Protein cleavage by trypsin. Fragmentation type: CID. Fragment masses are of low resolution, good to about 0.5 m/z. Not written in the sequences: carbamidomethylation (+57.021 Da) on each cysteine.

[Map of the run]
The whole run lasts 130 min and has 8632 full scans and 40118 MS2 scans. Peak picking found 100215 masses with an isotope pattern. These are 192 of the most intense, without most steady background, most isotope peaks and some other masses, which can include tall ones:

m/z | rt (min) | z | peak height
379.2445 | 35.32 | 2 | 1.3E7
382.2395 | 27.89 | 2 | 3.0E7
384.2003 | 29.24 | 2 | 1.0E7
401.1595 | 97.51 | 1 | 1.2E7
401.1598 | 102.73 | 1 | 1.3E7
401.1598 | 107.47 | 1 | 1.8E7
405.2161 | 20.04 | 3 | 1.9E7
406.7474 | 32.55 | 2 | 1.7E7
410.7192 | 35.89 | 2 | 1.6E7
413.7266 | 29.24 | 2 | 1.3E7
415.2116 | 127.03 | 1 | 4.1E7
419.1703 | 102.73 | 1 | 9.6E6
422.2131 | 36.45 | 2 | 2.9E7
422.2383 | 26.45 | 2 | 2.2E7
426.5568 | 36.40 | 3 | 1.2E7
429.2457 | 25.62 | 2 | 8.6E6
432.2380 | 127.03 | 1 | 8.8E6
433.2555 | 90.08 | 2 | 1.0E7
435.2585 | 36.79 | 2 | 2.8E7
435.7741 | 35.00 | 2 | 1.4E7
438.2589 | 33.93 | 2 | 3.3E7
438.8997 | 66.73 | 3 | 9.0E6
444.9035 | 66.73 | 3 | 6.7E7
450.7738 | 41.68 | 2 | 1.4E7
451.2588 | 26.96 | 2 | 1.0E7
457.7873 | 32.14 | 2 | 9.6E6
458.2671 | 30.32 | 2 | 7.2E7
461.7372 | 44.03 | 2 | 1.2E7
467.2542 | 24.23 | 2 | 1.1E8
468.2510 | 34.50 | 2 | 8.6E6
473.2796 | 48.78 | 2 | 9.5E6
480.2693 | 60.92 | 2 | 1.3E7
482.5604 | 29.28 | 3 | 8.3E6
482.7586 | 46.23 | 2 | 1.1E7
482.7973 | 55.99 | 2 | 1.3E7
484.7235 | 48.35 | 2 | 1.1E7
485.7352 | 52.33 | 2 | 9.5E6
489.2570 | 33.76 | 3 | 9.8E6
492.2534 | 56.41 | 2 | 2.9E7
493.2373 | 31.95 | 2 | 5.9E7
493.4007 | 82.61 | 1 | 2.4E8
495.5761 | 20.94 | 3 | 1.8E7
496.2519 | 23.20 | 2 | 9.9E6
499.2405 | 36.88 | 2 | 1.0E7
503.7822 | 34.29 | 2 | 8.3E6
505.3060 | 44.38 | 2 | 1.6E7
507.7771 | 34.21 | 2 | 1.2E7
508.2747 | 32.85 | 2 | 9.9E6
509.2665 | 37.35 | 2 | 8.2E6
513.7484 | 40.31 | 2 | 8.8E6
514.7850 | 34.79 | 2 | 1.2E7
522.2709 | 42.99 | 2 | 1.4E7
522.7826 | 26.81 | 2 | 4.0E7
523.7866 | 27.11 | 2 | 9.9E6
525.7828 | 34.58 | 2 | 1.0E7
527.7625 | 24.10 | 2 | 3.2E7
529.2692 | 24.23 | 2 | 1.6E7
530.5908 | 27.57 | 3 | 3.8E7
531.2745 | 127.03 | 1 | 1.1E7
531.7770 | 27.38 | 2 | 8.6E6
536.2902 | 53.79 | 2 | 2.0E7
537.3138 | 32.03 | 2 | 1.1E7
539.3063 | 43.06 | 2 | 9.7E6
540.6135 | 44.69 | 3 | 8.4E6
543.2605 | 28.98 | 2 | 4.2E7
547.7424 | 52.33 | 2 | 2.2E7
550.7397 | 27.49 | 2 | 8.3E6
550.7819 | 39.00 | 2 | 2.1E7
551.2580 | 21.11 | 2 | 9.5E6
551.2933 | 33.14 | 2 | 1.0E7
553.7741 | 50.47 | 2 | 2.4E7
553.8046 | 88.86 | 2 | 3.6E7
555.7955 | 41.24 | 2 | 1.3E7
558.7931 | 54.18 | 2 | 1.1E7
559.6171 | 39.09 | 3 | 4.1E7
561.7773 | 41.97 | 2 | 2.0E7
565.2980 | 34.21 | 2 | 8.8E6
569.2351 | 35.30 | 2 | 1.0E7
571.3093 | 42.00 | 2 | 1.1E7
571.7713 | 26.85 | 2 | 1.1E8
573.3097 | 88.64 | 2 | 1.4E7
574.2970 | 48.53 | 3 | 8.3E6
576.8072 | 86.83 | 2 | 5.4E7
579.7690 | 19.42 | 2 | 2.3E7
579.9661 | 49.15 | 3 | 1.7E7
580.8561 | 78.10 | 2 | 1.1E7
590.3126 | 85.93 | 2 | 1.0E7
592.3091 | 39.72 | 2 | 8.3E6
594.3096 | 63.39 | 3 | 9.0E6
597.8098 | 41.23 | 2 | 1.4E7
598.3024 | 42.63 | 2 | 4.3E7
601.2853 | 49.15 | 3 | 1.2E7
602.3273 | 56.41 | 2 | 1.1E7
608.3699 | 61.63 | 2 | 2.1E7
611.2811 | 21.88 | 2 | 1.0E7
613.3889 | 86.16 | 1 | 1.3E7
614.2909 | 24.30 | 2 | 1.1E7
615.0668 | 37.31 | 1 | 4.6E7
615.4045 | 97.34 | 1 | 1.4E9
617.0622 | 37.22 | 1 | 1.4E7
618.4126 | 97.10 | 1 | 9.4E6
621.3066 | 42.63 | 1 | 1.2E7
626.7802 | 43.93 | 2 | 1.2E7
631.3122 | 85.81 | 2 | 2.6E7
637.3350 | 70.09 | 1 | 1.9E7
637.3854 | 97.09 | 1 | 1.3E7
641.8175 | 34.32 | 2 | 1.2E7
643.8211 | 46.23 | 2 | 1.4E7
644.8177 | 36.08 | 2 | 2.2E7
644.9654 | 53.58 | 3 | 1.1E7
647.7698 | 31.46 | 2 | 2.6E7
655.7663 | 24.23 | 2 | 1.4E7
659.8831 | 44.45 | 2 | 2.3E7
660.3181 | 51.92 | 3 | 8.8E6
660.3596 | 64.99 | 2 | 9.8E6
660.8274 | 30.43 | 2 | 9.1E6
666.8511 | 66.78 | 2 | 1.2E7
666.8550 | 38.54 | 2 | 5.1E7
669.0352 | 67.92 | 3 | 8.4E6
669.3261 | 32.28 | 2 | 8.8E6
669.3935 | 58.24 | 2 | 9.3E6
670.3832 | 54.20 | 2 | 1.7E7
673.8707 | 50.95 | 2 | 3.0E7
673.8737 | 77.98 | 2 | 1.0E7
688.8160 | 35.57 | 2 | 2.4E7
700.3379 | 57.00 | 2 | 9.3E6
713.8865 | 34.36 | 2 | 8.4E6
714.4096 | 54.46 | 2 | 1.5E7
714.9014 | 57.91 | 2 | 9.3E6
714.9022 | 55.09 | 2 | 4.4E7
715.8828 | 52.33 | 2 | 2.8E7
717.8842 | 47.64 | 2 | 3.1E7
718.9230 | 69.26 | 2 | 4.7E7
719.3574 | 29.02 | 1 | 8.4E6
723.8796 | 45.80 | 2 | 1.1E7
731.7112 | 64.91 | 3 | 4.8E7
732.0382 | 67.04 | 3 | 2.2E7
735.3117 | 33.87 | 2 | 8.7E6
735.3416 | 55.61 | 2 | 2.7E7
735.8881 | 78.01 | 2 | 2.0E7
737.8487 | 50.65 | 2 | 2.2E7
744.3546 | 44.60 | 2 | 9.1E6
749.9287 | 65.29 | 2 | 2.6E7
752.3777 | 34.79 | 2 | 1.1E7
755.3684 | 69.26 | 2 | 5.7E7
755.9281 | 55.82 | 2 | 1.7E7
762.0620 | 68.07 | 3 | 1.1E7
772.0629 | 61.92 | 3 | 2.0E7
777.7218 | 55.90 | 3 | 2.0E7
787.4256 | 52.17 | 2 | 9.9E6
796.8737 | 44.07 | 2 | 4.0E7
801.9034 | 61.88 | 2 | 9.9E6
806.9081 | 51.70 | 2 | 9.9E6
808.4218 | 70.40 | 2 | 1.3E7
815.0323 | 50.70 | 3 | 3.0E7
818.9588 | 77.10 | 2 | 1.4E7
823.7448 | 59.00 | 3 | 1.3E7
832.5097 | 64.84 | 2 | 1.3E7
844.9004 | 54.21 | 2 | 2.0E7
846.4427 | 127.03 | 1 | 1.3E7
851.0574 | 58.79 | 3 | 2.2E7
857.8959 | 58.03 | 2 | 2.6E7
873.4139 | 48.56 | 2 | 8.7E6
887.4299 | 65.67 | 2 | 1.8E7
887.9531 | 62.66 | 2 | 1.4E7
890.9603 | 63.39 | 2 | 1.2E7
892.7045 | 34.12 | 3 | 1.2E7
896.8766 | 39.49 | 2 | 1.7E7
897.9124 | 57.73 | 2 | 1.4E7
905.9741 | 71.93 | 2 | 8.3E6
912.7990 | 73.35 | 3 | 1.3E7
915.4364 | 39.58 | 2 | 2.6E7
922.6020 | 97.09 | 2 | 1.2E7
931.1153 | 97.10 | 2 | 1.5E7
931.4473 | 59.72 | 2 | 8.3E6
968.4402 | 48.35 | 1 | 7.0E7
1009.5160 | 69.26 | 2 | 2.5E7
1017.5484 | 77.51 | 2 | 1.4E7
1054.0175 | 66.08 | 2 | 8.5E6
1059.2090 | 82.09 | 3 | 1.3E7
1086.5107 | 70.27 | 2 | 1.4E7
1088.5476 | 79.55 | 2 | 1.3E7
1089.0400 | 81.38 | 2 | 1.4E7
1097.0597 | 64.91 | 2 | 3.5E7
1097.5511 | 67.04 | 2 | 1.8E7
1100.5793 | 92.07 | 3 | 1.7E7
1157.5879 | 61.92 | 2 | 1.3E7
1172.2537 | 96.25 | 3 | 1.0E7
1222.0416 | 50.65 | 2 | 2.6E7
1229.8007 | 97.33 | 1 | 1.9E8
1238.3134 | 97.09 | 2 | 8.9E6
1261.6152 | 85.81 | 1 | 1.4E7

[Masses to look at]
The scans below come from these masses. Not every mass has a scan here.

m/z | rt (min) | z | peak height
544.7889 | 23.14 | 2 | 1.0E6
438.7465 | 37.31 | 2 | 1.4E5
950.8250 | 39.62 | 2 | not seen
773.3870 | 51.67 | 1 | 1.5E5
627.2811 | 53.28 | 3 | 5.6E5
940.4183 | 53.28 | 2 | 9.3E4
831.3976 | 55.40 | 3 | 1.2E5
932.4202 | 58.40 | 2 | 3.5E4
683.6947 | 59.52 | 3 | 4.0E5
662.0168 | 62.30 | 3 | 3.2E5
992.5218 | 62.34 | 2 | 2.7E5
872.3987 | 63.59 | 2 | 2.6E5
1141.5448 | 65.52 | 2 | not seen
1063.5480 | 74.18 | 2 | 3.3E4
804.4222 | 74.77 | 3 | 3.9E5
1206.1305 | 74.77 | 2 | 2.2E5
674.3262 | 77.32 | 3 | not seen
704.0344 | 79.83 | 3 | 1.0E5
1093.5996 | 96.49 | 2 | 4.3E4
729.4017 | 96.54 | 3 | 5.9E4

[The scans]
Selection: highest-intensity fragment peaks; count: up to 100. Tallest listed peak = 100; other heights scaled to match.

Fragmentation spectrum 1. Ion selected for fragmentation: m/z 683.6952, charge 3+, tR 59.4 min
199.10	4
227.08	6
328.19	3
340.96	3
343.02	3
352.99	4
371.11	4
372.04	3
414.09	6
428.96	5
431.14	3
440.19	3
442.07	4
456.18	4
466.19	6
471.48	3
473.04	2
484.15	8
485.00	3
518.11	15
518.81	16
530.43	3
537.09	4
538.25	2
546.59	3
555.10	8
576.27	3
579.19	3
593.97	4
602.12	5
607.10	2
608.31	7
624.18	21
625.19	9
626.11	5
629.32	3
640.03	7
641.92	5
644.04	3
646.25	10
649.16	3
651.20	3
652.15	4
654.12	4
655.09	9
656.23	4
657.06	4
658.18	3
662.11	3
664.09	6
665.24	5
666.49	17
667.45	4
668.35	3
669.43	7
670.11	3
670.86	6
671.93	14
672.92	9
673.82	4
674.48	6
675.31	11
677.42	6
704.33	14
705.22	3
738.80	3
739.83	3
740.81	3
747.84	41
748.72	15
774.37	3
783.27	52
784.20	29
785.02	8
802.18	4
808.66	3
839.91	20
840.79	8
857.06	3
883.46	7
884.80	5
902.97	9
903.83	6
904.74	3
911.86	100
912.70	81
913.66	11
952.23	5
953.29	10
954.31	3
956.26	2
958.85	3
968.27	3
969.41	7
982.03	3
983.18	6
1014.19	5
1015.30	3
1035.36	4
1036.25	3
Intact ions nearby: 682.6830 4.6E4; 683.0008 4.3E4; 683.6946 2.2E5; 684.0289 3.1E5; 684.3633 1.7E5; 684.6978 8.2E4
Suggested sequence: IIGSLASCPDPDVVHEVLK (0.99)
Assigned peaks: 227.08 b2; 371.11 b4; 484.15 b5; 485.00 b5 iso1; 518.11 y9²⁺; 555.10 b6; 624.18 y11²⁺ or b7-H2O; 646.25 y18³⁺; 704.33 y12²⁺; 747.84 y13²⁺; 783.27 y14²⁺; 802.18 b8; 839.91 y15²⁺; 902.97 y17-H2O²⁺; 911.86 y17²⁺; 1035.36 y9; 1036.25 y9 iso1

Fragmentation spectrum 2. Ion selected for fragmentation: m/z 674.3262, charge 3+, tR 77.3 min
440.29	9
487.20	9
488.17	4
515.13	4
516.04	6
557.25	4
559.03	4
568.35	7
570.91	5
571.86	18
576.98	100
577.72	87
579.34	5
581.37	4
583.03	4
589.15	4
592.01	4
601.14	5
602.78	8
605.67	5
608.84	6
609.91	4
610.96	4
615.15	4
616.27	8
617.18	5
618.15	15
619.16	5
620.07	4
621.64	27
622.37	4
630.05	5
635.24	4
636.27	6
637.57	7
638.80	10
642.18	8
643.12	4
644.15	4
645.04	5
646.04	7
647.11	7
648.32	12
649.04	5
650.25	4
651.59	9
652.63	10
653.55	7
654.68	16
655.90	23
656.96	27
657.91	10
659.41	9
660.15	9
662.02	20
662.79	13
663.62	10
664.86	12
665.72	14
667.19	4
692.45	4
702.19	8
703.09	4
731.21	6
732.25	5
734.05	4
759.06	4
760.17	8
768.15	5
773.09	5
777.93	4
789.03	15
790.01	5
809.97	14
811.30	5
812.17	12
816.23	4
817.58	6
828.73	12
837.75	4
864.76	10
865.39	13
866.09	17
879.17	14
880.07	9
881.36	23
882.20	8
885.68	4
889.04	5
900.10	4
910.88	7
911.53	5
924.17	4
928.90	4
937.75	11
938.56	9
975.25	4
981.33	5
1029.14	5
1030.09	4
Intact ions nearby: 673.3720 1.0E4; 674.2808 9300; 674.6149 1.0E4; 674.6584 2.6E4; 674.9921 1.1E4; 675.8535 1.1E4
Suggested sequence: SIGEECIQEDELMNLLK (0.90)
Assigned peaks: 487.20 y4; 488.17 y4 iso1; 881.36 b15²⁺

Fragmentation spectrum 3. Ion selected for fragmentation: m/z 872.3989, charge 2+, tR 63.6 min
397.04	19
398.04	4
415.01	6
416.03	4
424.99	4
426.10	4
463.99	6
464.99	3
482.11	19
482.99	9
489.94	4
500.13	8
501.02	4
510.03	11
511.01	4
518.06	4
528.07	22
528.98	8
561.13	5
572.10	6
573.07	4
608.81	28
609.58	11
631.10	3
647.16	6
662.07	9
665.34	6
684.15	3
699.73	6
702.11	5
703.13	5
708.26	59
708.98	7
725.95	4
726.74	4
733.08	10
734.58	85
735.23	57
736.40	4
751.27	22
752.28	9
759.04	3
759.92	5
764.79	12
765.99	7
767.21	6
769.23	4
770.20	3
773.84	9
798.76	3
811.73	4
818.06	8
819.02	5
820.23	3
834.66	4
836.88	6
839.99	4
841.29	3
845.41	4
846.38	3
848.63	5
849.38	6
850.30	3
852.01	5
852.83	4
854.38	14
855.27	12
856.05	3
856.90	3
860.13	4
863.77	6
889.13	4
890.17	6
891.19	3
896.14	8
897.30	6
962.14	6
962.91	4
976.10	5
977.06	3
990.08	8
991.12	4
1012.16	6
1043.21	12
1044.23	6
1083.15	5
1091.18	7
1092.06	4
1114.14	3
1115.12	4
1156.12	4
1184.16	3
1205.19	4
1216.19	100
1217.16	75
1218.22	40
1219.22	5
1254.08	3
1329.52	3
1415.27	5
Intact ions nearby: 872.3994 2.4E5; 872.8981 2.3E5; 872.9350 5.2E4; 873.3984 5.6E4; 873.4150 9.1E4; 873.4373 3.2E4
Suggested sequence: EIN(+0.98)GIPETADMFYSR (0.95)
Assigned peaks: 397.04 b4-H2O; 415.01 b4; 424.99 y3; 500.13 a5; 510.03 b5-H2O; 528.07 b5; 528.98 b5 iso1; 572.10 y4; 608.81 y10²⁺; 703.13 y5; 751.27 y13²⁺; 818.06 y6; 819.02 y6 iso1; 889.13 y7; 1216.19 y10; 1217.16 y10 iso1; 1329.52 y11

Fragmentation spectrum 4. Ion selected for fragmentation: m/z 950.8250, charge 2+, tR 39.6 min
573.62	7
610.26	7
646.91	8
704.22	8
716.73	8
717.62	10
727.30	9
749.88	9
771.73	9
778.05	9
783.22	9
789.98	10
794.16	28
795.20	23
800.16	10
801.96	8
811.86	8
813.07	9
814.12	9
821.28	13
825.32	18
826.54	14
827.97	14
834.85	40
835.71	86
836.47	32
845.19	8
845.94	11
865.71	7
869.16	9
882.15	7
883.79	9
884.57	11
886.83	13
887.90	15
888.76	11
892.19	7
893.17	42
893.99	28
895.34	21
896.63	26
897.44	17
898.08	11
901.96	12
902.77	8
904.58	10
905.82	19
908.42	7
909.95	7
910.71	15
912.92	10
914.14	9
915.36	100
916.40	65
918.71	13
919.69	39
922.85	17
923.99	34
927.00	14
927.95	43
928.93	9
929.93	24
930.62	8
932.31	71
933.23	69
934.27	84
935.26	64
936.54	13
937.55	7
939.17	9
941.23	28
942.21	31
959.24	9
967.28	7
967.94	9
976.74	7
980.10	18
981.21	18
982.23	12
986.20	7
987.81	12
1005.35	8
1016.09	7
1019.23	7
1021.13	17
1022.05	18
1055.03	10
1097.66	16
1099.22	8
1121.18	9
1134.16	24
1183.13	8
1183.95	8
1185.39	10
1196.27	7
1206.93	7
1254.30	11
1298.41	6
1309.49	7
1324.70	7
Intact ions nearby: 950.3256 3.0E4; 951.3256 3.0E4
Suggested sequence: no reliable match

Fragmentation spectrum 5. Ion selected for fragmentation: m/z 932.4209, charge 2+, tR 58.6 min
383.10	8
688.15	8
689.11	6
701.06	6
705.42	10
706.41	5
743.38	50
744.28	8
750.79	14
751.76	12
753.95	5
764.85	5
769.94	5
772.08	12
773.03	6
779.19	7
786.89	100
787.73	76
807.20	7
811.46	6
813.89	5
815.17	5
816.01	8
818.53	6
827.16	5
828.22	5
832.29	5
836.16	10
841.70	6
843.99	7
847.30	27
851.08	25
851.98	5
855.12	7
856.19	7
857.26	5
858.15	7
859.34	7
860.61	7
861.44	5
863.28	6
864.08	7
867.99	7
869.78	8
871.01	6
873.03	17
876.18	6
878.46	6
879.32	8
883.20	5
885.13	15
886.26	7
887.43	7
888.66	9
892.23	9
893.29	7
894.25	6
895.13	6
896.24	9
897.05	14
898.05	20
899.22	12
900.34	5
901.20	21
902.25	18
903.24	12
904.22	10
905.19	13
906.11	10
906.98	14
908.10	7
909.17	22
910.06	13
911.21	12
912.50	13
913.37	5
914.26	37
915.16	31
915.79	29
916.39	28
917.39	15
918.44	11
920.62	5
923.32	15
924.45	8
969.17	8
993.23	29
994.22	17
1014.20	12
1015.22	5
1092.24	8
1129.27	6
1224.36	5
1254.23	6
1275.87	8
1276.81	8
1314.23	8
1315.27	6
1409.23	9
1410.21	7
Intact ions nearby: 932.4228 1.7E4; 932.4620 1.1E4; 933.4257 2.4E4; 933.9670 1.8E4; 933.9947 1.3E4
Suggested sequence: SFEWGQDLESHEMLR (0.90)
Assigned peaks: 750.79 y12²⁺; 832.29 b7-H2O; 901.20 y7; 923.32 prec-H2O²⁺

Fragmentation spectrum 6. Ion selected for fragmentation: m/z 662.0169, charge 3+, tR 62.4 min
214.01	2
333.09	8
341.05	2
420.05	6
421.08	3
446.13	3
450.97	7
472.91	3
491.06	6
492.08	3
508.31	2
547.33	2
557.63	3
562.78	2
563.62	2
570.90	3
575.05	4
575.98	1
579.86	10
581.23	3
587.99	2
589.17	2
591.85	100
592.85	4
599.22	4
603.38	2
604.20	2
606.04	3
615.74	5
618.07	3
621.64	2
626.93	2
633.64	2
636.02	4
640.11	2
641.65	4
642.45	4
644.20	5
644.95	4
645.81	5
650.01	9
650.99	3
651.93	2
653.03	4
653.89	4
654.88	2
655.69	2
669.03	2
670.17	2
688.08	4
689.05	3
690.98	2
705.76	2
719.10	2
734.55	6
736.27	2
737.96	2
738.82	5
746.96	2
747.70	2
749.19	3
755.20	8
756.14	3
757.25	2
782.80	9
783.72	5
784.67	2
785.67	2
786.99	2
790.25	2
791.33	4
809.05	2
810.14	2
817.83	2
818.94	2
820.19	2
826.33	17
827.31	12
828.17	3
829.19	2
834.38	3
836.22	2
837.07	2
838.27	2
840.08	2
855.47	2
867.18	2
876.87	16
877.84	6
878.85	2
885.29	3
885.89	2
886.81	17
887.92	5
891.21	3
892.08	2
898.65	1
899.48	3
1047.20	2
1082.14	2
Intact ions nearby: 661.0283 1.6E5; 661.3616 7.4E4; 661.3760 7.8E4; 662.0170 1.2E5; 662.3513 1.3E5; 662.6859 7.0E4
Suggested sequence: NVVEAEIAPGLGETLASGTR (0.99)
Assigned peaks: 214.01 b2; 333.09 y3; 420.05 y4; 491.06 y5; 579.86 y12²⁺; 755.20 b7; 756.14 b7 iso1; 782.80 b16²⁺; 826.33 b8 or b17²⁺; 834.38 y8; 876.87 y18-H2O²⁺; 885.89 y18²⁺; 891.21 y9

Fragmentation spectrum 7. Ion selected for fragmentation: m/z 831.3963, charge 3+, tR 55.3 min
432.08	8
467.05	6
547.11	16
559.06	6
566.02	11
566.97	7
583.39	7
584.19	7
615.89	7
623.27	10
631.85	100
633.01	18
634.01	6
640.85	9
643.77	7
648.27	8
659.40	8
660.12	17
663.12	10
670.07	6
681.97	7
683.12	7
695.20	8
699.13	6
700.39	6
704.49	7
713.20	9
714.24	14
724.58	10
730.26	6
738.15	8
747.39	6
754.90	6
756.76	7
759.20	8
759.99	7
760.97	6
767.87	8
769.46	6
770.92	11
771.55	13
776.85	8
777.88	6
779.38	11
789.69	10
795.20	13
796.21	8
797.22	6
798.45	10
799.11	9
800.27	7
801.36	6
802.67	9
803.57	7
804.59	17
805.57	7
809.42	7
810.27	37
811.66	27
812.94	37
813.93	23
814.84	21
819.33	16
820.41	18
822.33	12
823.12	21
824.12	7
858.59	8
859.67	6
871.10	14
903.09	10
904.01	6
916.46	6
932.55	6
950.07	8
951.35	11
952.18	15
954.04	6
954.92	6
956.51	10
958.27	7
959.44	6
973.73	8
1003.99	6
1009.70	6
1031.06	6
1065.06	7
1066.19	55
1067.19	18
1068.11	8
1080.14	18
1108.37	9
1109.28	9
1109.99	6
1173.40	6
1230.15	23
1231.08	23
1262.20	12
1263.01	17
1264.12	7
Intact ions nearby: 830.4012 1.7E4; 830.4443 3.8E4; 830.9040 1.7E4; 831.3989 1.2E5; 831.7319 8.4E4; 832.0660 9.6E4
Suggested sequence: FKDGYM(+15.99)ISSGQPVNEYIDSAVR (0.99)
Assigned peaks: 432.08 y4; 547.11 y5; 631.85 y11²⁺; 660.12 y6; 724.58 y13²⁺; 770.92 b14²⁺; 811.66 y15²⁺; 823.12 y7; 824.12 y7 iso1; 871.10 b7; 952.18 y8; 958.27 b8; 973.73 b17²⁺; 1066.19 y9; 1067.19 y9 iso1; 1230.15 b11; 1262.20 y11

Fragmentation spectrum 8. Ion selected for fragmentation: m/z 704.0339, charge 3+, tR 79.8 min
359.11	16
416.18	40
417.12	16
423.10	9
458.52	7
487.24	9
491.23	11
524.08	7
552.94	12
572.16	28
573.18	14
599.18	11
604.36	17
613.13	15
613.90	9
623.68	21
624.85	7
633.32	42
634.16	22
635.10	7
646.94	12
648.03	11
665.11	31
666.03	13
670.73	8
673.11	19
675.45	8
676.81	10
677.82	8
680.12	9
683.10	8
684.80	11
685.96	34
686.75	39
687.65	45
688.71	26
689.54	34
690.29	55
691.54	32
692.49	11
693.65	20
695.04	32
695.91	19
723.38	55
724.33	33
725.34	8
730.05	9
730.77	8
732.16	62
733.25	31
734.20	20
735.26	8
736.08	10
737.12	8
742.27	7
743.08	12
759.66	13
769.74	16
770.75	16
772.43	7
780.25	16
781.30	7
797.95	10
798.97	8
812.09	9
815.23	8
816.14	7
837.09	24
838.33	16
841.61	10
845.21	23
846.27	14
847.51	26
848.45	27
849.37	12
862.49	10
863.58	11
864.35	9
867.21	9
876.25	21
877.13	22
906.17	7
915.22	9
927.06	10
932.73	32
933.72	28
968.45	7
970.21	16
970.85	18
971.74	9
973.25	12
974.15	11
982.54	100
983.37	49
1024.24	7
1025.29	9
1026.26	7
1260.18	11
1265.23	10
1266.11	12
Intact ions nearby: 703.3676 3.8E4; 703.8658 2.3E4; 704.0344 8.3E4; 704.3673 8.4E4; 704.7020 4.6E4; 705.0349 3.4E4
Suggested sequence: AVSYMIAQCLGAICGVGLVK (0.99)
Assigned peaks: 359.11 y3; 416.18 y4; 417.12 y4 iso1; 458.52 y9²⁺; 487.24 y10²⁺; 524.08 a5; 572.16 y6; 573.18 y6 iso1; 623.68 y12²⁺; 633.32 b12²⁺; 665.11 b6; 666.03 b6 iso1; 687.65 y13²⁺; 690.29 b13²⁺; 723.38 y14²⁺; 732.16 y7; 733.25 y7 iso1; 736.08 b7; 769.74 b14²⁺; 845.21 y8 or y16²⁺; 876.25 b17²⁺; 927.06 y17²⁺; 932.73 b18²⁺; 970.21 y18²⁺; 973.25 y10 or b19-H2O²⁺; 982.54 b19²⁺; 1024.24 b9

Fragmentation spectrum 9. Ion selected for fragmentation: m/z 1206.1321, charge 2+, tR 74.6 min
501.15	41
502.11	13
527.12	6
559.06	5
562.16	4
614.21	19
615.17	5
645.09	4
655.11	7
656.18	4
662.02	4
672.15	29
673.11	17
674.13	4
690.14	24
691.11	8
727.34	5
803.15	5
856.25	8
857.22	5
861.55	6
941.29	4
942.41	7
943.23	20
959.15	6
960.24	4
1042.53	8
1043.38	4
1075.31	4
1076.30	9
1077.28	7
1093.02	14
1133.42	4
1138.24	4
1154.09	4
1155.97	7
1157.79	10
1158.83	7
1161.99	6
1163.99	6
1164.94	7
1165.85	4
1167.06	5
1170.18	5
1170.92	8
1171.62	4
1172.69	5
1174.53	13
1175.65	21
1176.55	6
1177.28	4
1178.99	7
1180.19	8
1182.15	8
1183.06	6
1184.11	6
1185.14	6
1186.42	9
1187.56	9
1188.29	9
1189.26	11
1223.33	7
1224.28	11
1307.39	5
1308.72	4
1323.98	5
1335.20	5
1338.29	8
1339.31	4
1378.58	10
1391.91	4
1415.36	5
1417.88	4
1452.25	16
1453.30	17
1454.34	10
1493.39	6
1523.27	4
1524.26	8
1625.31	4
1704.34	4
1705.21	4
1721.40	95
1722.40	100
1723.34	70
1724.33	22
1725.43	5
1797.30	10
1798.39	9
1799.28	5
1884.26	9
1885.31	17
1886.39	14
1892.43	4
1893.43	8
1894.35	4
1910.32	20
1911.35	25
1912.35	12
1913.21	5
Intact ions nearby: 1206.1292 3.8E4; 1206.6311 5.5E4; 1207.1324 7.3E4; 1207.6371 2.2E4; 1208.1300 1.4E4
Suggested sequence: LLTQAYPTANDFGYEILPSAVK (0.99)
Assigned peaks: 501.15 y5; 502.11 y5 iso1; 527.12 b5; 614.21 y6; 615.17 y6 iso1; 672.15 b6-H2O; 690.14 b6; 691.11 b6 iso1; 727.34 y7; 856.25 y8; 857.22 y8 iso1; 941.29 b9-H2O; 942.41 b9-NH3; 943.23 y17²⁺; 1042.53 y19²⁺; 1076.30 y10; 1077.28 y10 iso1; 1093.02 y20²⁺; 1188.29 b11; 1721.40 y16; 1722.40 y16 iso1

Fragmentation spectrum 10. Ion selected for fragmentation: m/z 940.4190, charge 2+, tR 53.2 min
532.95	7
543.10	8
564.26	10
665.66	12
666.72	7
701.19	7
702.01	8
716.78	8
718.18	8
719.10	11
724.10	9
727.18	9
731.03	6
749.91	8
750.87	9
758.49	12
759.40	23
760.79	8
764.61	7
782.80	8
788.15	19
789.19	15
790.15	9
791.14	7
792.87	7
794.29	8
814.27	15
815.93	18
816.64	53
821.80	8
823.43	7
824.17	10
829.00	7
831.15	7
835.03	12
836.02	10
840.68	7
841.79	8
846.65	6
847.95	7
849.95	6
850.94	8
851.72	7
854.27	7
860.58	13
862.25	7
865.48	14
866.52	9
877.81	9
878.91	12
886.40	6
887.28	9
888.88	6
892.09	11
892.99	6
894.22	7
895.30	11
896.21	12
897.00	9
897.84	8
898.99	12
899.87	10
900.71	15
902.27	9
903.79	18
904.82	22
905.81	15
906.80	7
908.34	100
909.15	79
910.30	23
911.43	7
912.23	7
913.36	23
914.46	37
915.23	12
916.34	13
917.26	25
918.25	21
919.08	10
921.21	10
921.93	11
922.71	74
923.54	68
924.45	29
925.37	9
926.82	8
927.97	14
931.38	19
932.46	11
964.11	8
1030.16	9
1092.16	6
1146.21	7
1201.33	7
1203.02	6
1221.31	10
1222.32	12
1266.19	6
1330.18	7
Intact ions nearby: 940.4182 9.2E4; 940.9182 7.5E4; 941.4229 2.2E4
Suggested sequence: SFEWGQDLESHEM(+15.99)LR (0.90)
Assigned peaks: 564.26 y4; 701.19 y5; 718.18 b6-NH3; 823.43 y13²⁺; 917.26 y7; 931.38 prec-H2O²⁺

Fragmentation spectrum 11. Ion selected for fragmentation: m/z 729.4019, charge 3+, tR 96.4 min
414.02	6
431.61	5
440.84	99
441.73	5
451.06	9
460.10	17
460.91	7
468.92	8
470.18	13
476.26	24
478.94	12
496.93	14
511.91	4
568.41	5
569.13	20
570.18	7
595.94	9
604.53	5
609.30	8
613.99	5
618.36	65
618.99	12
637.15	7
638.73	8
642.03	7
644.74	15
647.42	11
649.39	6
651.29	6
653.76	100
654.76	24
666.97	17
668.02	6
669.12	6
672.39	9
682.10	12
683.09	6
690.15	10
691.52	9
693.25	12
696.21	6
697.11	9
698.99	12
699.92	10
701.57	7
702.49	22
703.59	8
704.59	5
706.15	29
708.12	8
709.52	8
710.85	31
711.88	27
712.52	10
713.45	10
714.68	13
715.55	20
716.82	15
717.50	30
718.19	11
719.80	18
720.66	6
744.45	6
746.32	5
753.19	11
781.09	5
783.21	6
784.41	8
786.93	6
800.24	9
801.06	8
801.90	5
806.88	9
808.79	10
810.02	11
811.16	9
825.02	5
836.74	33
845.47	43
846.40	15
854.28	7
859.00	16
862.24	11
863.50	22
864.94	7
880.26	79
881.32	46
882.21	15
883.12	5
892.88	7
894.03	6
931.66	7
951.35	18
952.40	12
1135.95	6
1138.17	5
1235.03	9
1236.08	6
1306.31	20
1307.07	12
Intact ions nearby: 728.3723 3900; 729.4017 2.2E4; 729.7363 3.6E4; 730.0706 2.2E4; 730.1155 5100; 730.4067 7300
Suggested sequence: EGFYPWIDQVAPTLVPLLK (0.99)
Assigned peaks: 440.84 y8²⁺; 470.18 y4; 476.26 y9²⁺; 478.94 b4-H2O; 496.93 b4; 569.13 y5; 570.18 y5 iso1; 618.36 b10²⁺; 644.74 b11-H2O²⁺; 647.42 y12²⁺; 653.76 b11²⁺; 682.10 y6; 683.09 y6 iso1; 693.25 b12-H2O²⁺; 702.49 b12²⁺; 783.21 y7; 845.47 y15²⁺; 859.00 b15²⁺; 880.26 y8; 881.32 y8 iso1; 951.35 y9; 952.40 y9 iso1; 1306.31 b11

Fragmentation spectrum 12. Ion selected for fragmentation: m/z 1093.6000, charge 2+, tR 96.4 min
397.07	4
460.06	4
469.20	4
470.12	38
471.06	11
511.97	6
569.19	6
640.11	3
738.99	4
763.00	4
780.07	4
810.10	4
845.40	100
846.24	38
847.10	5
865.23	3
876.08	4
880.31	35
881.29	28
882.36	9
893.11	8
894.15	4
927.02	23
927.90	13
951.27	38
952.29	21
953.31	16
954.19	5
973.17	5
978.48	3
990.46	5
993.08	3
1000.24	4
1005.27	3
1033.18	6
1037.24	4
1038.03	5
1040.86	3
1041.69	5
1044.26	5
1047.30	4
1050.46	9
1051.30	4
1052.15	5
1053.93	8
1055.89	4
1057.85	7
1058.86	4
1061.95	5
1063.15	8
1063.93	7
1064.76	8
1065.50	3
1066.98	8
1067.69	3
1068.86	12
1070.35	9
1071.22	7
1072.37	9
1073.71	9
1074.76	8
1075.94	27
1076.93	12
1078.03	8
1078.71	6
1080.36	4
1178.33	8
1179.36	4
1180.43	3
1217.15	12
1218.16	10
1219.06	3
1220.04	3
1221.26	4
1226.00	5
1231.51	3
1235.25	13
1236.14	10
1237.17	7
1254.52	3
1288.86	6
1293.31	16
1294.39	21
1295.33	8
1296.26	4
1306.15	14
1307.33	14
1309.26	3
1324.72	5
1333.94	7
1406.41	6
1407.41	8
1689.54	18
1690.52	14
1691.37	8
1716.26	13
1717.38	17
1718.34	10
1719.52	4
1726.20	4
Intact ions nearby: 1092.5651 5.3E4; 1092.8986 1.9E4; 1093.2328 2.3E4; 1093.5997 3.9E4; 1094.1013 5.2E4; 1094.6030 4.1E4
Same neutral mass as scan 11, at another charge and at about the same time. Recurring here: scan 11's b11, y4, y5, y8, y9 and y15²⁺.
Suggested sequence: EGFYPWIDQVAPTLVPLLK (0.99)
Assigned peaks: 470.12 y4; 471.06 y4 iso1; 569.19 y5; 780.07 b6; 845.40 y15²⁺; 865.23 a7; 880.31 y8; 893.11 b7; 894.15 b7 iso1; 927.02 y16²⁺; 951.27 y9; 952.29 y9 iso1; 1050.46 y10; 1051.30 y10 iso1; 1178.33 y11; 1179.36 y11 iso1; 1217.15 b10-H2O; 1218.16 b10-H2O iso1; 1235.25 b10; 1236.14 b10 iso1; 1293.31 y12; 1306.15 b11; 1307.33 b11 iso1; 1406.41 y13; 1689.54 y15; 1690.52 y15 iso1

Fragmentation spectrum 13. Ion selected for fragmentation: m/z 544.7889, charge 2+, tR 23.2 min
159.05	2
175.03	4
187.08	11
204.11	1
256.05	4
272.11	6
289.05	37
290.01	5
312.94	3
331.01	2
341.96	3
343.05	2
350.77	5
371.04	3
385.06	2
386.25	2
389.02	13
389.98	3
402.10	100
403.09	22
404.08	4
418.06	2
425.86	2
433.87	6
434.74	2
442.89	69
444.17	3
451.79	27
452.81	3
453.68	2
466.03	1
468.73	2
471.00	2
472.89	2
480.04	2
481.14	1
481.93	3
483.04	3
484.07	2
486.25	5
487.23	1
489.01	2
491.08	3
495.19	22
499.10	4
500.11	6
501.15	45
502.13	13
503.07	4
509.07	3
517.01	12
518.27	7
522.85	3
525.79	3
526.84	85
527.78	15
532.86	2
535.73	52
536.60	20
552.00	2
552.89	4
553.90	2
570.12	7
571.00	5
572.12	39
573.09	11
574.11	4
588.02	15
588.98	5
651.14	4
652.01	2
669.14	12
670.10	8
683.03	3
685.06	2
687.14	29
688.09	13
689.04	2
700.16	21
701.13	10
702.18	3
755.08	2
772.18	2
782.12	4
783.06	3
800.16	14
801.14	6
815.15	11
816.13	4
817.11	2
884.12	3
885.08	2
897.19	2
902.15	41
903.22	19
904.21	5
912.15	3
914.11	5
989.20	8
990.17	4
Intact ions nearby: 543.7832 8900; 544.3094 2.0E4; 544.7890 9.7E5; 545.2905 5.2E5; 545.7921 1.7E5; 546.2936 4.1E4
Suggested sequence: VSSDQAVINR (0.99)
Assigned peaks: 175.03 y1; 187.08 b2; 289.05 y2; 371.04 b4-H2O; 389.02 b4; 389.98 b4 iso1; 402.10 y3; 403.09 y3 iso1; 451.79 y8²⁺; 495.19 y9²⁺; 499.10 b5-H2O; 501.15 y4; 502.13 y4 iso1; 517.01 b5; 535.73 prec-H2O²⁺; 570.12 b6-H2O; 572.12 y5; 573.09 y5 iso1; 588.02 b6; 588.98 b6 iso1; 669.14 b7-H2O; 687.14 b7; 688.09 b7 iso1; 700.16 y6; 701.13 y6 iso1; 782.12 b8-H2O; 800.16 b8; 801.14 b8 iso1; 815.15 y7; 816.13 y7 iso1; 897.19 b9-NH3; 902.15 y8; 903.22 y8 iso1

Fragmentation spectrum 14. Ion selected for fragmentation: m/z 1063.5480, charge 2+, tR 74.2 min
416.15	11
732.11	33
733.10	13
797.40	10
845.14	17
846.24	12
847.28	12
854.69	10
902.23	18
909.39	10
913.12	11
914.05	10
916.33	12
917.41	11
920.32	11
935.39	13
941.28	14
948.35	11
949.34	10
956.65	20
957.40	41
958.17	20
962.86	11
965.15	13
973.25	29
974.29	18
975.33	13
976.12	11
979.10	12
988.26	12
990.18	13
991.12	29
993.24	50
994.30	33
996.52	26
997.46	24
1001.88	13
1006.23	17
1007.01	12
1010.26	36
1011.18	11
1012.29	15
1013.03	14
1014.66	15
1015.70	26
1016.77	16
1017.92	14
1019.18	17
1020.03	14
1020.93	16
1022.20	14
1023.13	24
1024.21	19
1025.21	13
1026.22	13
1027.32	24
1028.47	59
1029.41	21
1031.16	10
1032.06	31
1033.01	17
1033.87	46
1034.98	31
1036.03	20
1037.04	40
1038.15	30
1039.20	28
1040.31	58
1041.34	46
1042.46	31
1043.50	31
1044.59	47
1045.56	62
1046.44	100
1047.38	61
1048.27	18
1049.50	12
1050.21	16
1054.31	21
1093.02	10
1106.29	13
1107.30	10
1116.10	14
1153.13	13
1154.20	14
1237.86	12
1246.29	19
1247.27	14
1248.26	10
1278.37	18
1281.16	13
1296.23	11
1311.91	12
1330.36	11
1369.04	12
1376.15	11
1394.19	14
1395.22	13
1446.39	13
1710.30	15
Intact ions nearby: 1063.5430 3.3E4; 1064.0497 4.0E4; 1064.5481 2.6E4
Compared with scan 8, this peptide measures about 16.00 Da heavier. Shared peaks include that scan's y4 and y7. Shifted by that mass: scan 8's b9 to 1040.31.
Suggested sequence: AVSYM(+15.99)IAQCLGAICGVGLVK (0.90)
Assigned peaks: 416.15 y4; 732.11 y7; 733.10 y7 iso1; 845.14 y8; 916.33 y9; 973.25 y10; 974.29 y10 iso1; 1012.29 a9; 1022.20 b9-H2O; 1023.13 b9-NH3; 1024.21 b9-NH3 iso1; 1028.47 y19²⁺; 1040.31 b9; 1041.34 b9 iso1; 1054.31 prec-H2O²⁺; 1153.13 b10; 1246.29 y12; 1247.27 y12 iso1

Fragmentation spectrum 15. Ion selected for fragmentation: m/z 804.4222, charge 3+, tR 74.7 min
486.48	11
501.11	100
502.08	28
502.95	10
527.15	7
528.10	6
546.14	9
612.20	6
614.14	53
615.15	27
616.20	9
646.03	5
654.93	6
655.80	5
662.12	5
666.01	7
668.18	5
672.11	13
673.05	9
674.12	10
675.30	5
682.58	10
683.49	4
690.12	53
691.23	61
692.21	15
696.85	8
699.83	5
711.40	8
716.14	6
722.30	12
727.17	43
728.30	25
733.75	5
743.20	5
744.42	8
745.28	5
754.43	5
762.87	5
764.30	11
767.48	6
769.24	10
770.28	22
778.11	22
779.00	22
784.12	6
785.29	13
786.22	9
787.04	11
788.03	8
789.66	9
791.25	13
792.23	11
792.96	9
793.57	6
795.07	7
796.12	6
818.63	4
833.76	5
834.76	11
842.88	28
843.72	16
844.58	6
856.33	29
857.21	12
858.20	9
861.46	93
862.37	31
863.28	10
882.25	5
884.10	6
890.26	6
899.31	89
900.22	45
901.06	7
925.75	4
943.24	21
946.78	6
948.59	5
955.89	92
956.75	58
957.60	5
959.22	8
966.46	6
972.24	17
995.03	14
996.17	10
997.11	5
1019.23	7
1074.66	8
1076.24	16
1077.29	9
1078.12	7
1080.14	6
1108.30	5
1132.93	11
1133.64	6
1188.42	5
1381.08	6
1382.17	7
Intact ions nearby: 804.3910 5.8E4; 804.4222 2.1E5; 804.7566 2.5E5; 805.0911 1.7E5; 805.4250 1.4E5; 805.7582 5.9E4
Same neutral mass as scan 9, at another charge and at about the same time. Shared peaks include that scan's b6, b11, y5, y6, y7, y8, y10 and y17²⁺.
Suggested sequence: LLTQAYPTANDFGYEILPSAVK (0.99)
Assigned peaks: 501.11 y5; 502.08 y5 iso1; 527.15 b5; 612.20 y11²⁺; 614.14 y6; 615.15 y6 iso1; 668.18 b12²⁺; 672.11 b6-H2O; 690.12 b6; 727.17 y7; 728.30 y7 iso1; 769.24 b7-H2O or b14-H2O²⁺; 778.11 b14²⁺; 842.88 b15²⁺; 856.33 y8; 857.21 y8 iso1; 861.46 y16²⁺; 899.31 b16²⁺; 943.24 y17²⁺; 955.89 b17²⁺; 959.22 b9; 1076.24 y10; 1077.29 y10 iso1; 1132.93 b21²⁺; 1188.42 b11

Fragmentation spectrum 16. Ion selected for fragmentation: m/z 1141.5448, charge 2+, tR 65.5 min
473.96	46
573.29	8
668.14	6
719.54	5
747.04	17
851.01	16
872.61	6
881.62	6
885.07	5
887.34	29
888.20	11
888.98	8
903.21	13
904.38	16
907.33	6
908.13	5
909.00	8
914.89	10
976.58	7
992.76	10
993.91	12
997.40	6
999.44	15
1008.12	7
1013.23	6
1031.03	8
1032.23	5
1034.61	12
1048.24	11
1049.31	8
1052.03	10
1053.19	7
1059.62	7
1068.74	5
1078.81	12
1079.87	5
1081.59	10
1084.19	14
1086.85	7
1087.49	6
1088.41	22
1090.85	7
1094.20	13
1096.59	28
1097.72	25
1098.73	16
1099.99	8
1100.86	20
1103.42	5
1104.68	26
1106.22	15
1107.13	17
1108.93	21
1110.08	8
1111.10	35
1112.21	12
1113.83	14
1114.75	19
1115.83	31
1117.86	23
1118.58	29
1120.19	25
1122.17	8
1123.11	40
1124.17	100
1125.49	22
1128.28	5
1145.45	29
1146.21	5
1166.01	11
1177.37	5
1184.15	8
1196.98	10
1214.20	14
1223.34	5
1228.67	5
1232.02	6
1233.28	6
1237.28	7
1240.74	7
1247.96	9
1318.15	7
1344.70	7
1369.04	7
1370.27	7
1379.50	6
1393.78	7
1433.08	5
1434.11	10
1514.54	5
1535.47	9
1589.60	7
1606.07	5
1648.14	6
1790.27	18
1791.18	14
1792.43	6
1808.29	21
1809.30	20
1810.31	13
Suggested sequence: SVDASLIYDAESGNLSSVPDSR (0.75)
Assigned peaks: 473.96 y4; 668.14 b7-H2O; 747.04 y7; 1118.58 y11; 1535.47 b15

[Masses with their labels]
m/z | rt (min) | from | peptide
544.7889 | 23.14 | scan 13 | VSSDQAVINR
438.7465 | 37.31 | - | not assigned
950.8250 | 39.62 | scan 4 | not assigned
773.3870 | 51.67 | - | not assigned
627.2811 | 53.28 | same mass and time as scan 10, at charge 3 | SFEWGQDLESHEM(+15.99)LR
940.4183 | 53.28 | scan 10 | SFEWGQDLESHEM(+15.99)LR
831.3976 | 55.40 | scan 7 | FKDGYM(+15.99)ISSGQPVNEYIDSAVR
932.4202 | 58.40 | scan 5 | SFEWGQDLESHEMLR
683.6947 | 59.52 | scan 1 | IIGSLASCPDPDVVHEVLK
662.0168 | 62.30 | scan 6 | NVVEAEIAPGLGETLASGTR
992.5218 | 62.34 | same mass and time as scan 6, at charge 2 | NVVEAEIAPGLGETLASGTR
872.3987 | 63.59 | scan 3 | EIN(+0.98)GIPETADMFYSR
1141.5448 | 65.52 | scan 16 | SVDASLIYDAESGNLSSVPDSR (uncertain)
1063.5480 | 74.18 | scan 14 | AVSYM(+15.99)IAQCLGAICGVGLVK
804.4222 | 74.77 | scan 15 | LLTQAYPTANDFGYEILPSAVK
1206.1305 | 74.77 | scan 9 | LLTQAYPTANDFGYEILPSAVK
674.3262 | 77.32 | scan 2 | SIGEECIQEDELMNLLK
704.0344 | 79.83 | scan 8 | AVSYMIAQCLGAICGVGLVK
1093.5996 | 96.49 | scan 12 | EGFYPWIDQVAPTLVPLLK
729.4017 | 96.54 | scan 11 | EGFYPWIDQVAPTLVPLLK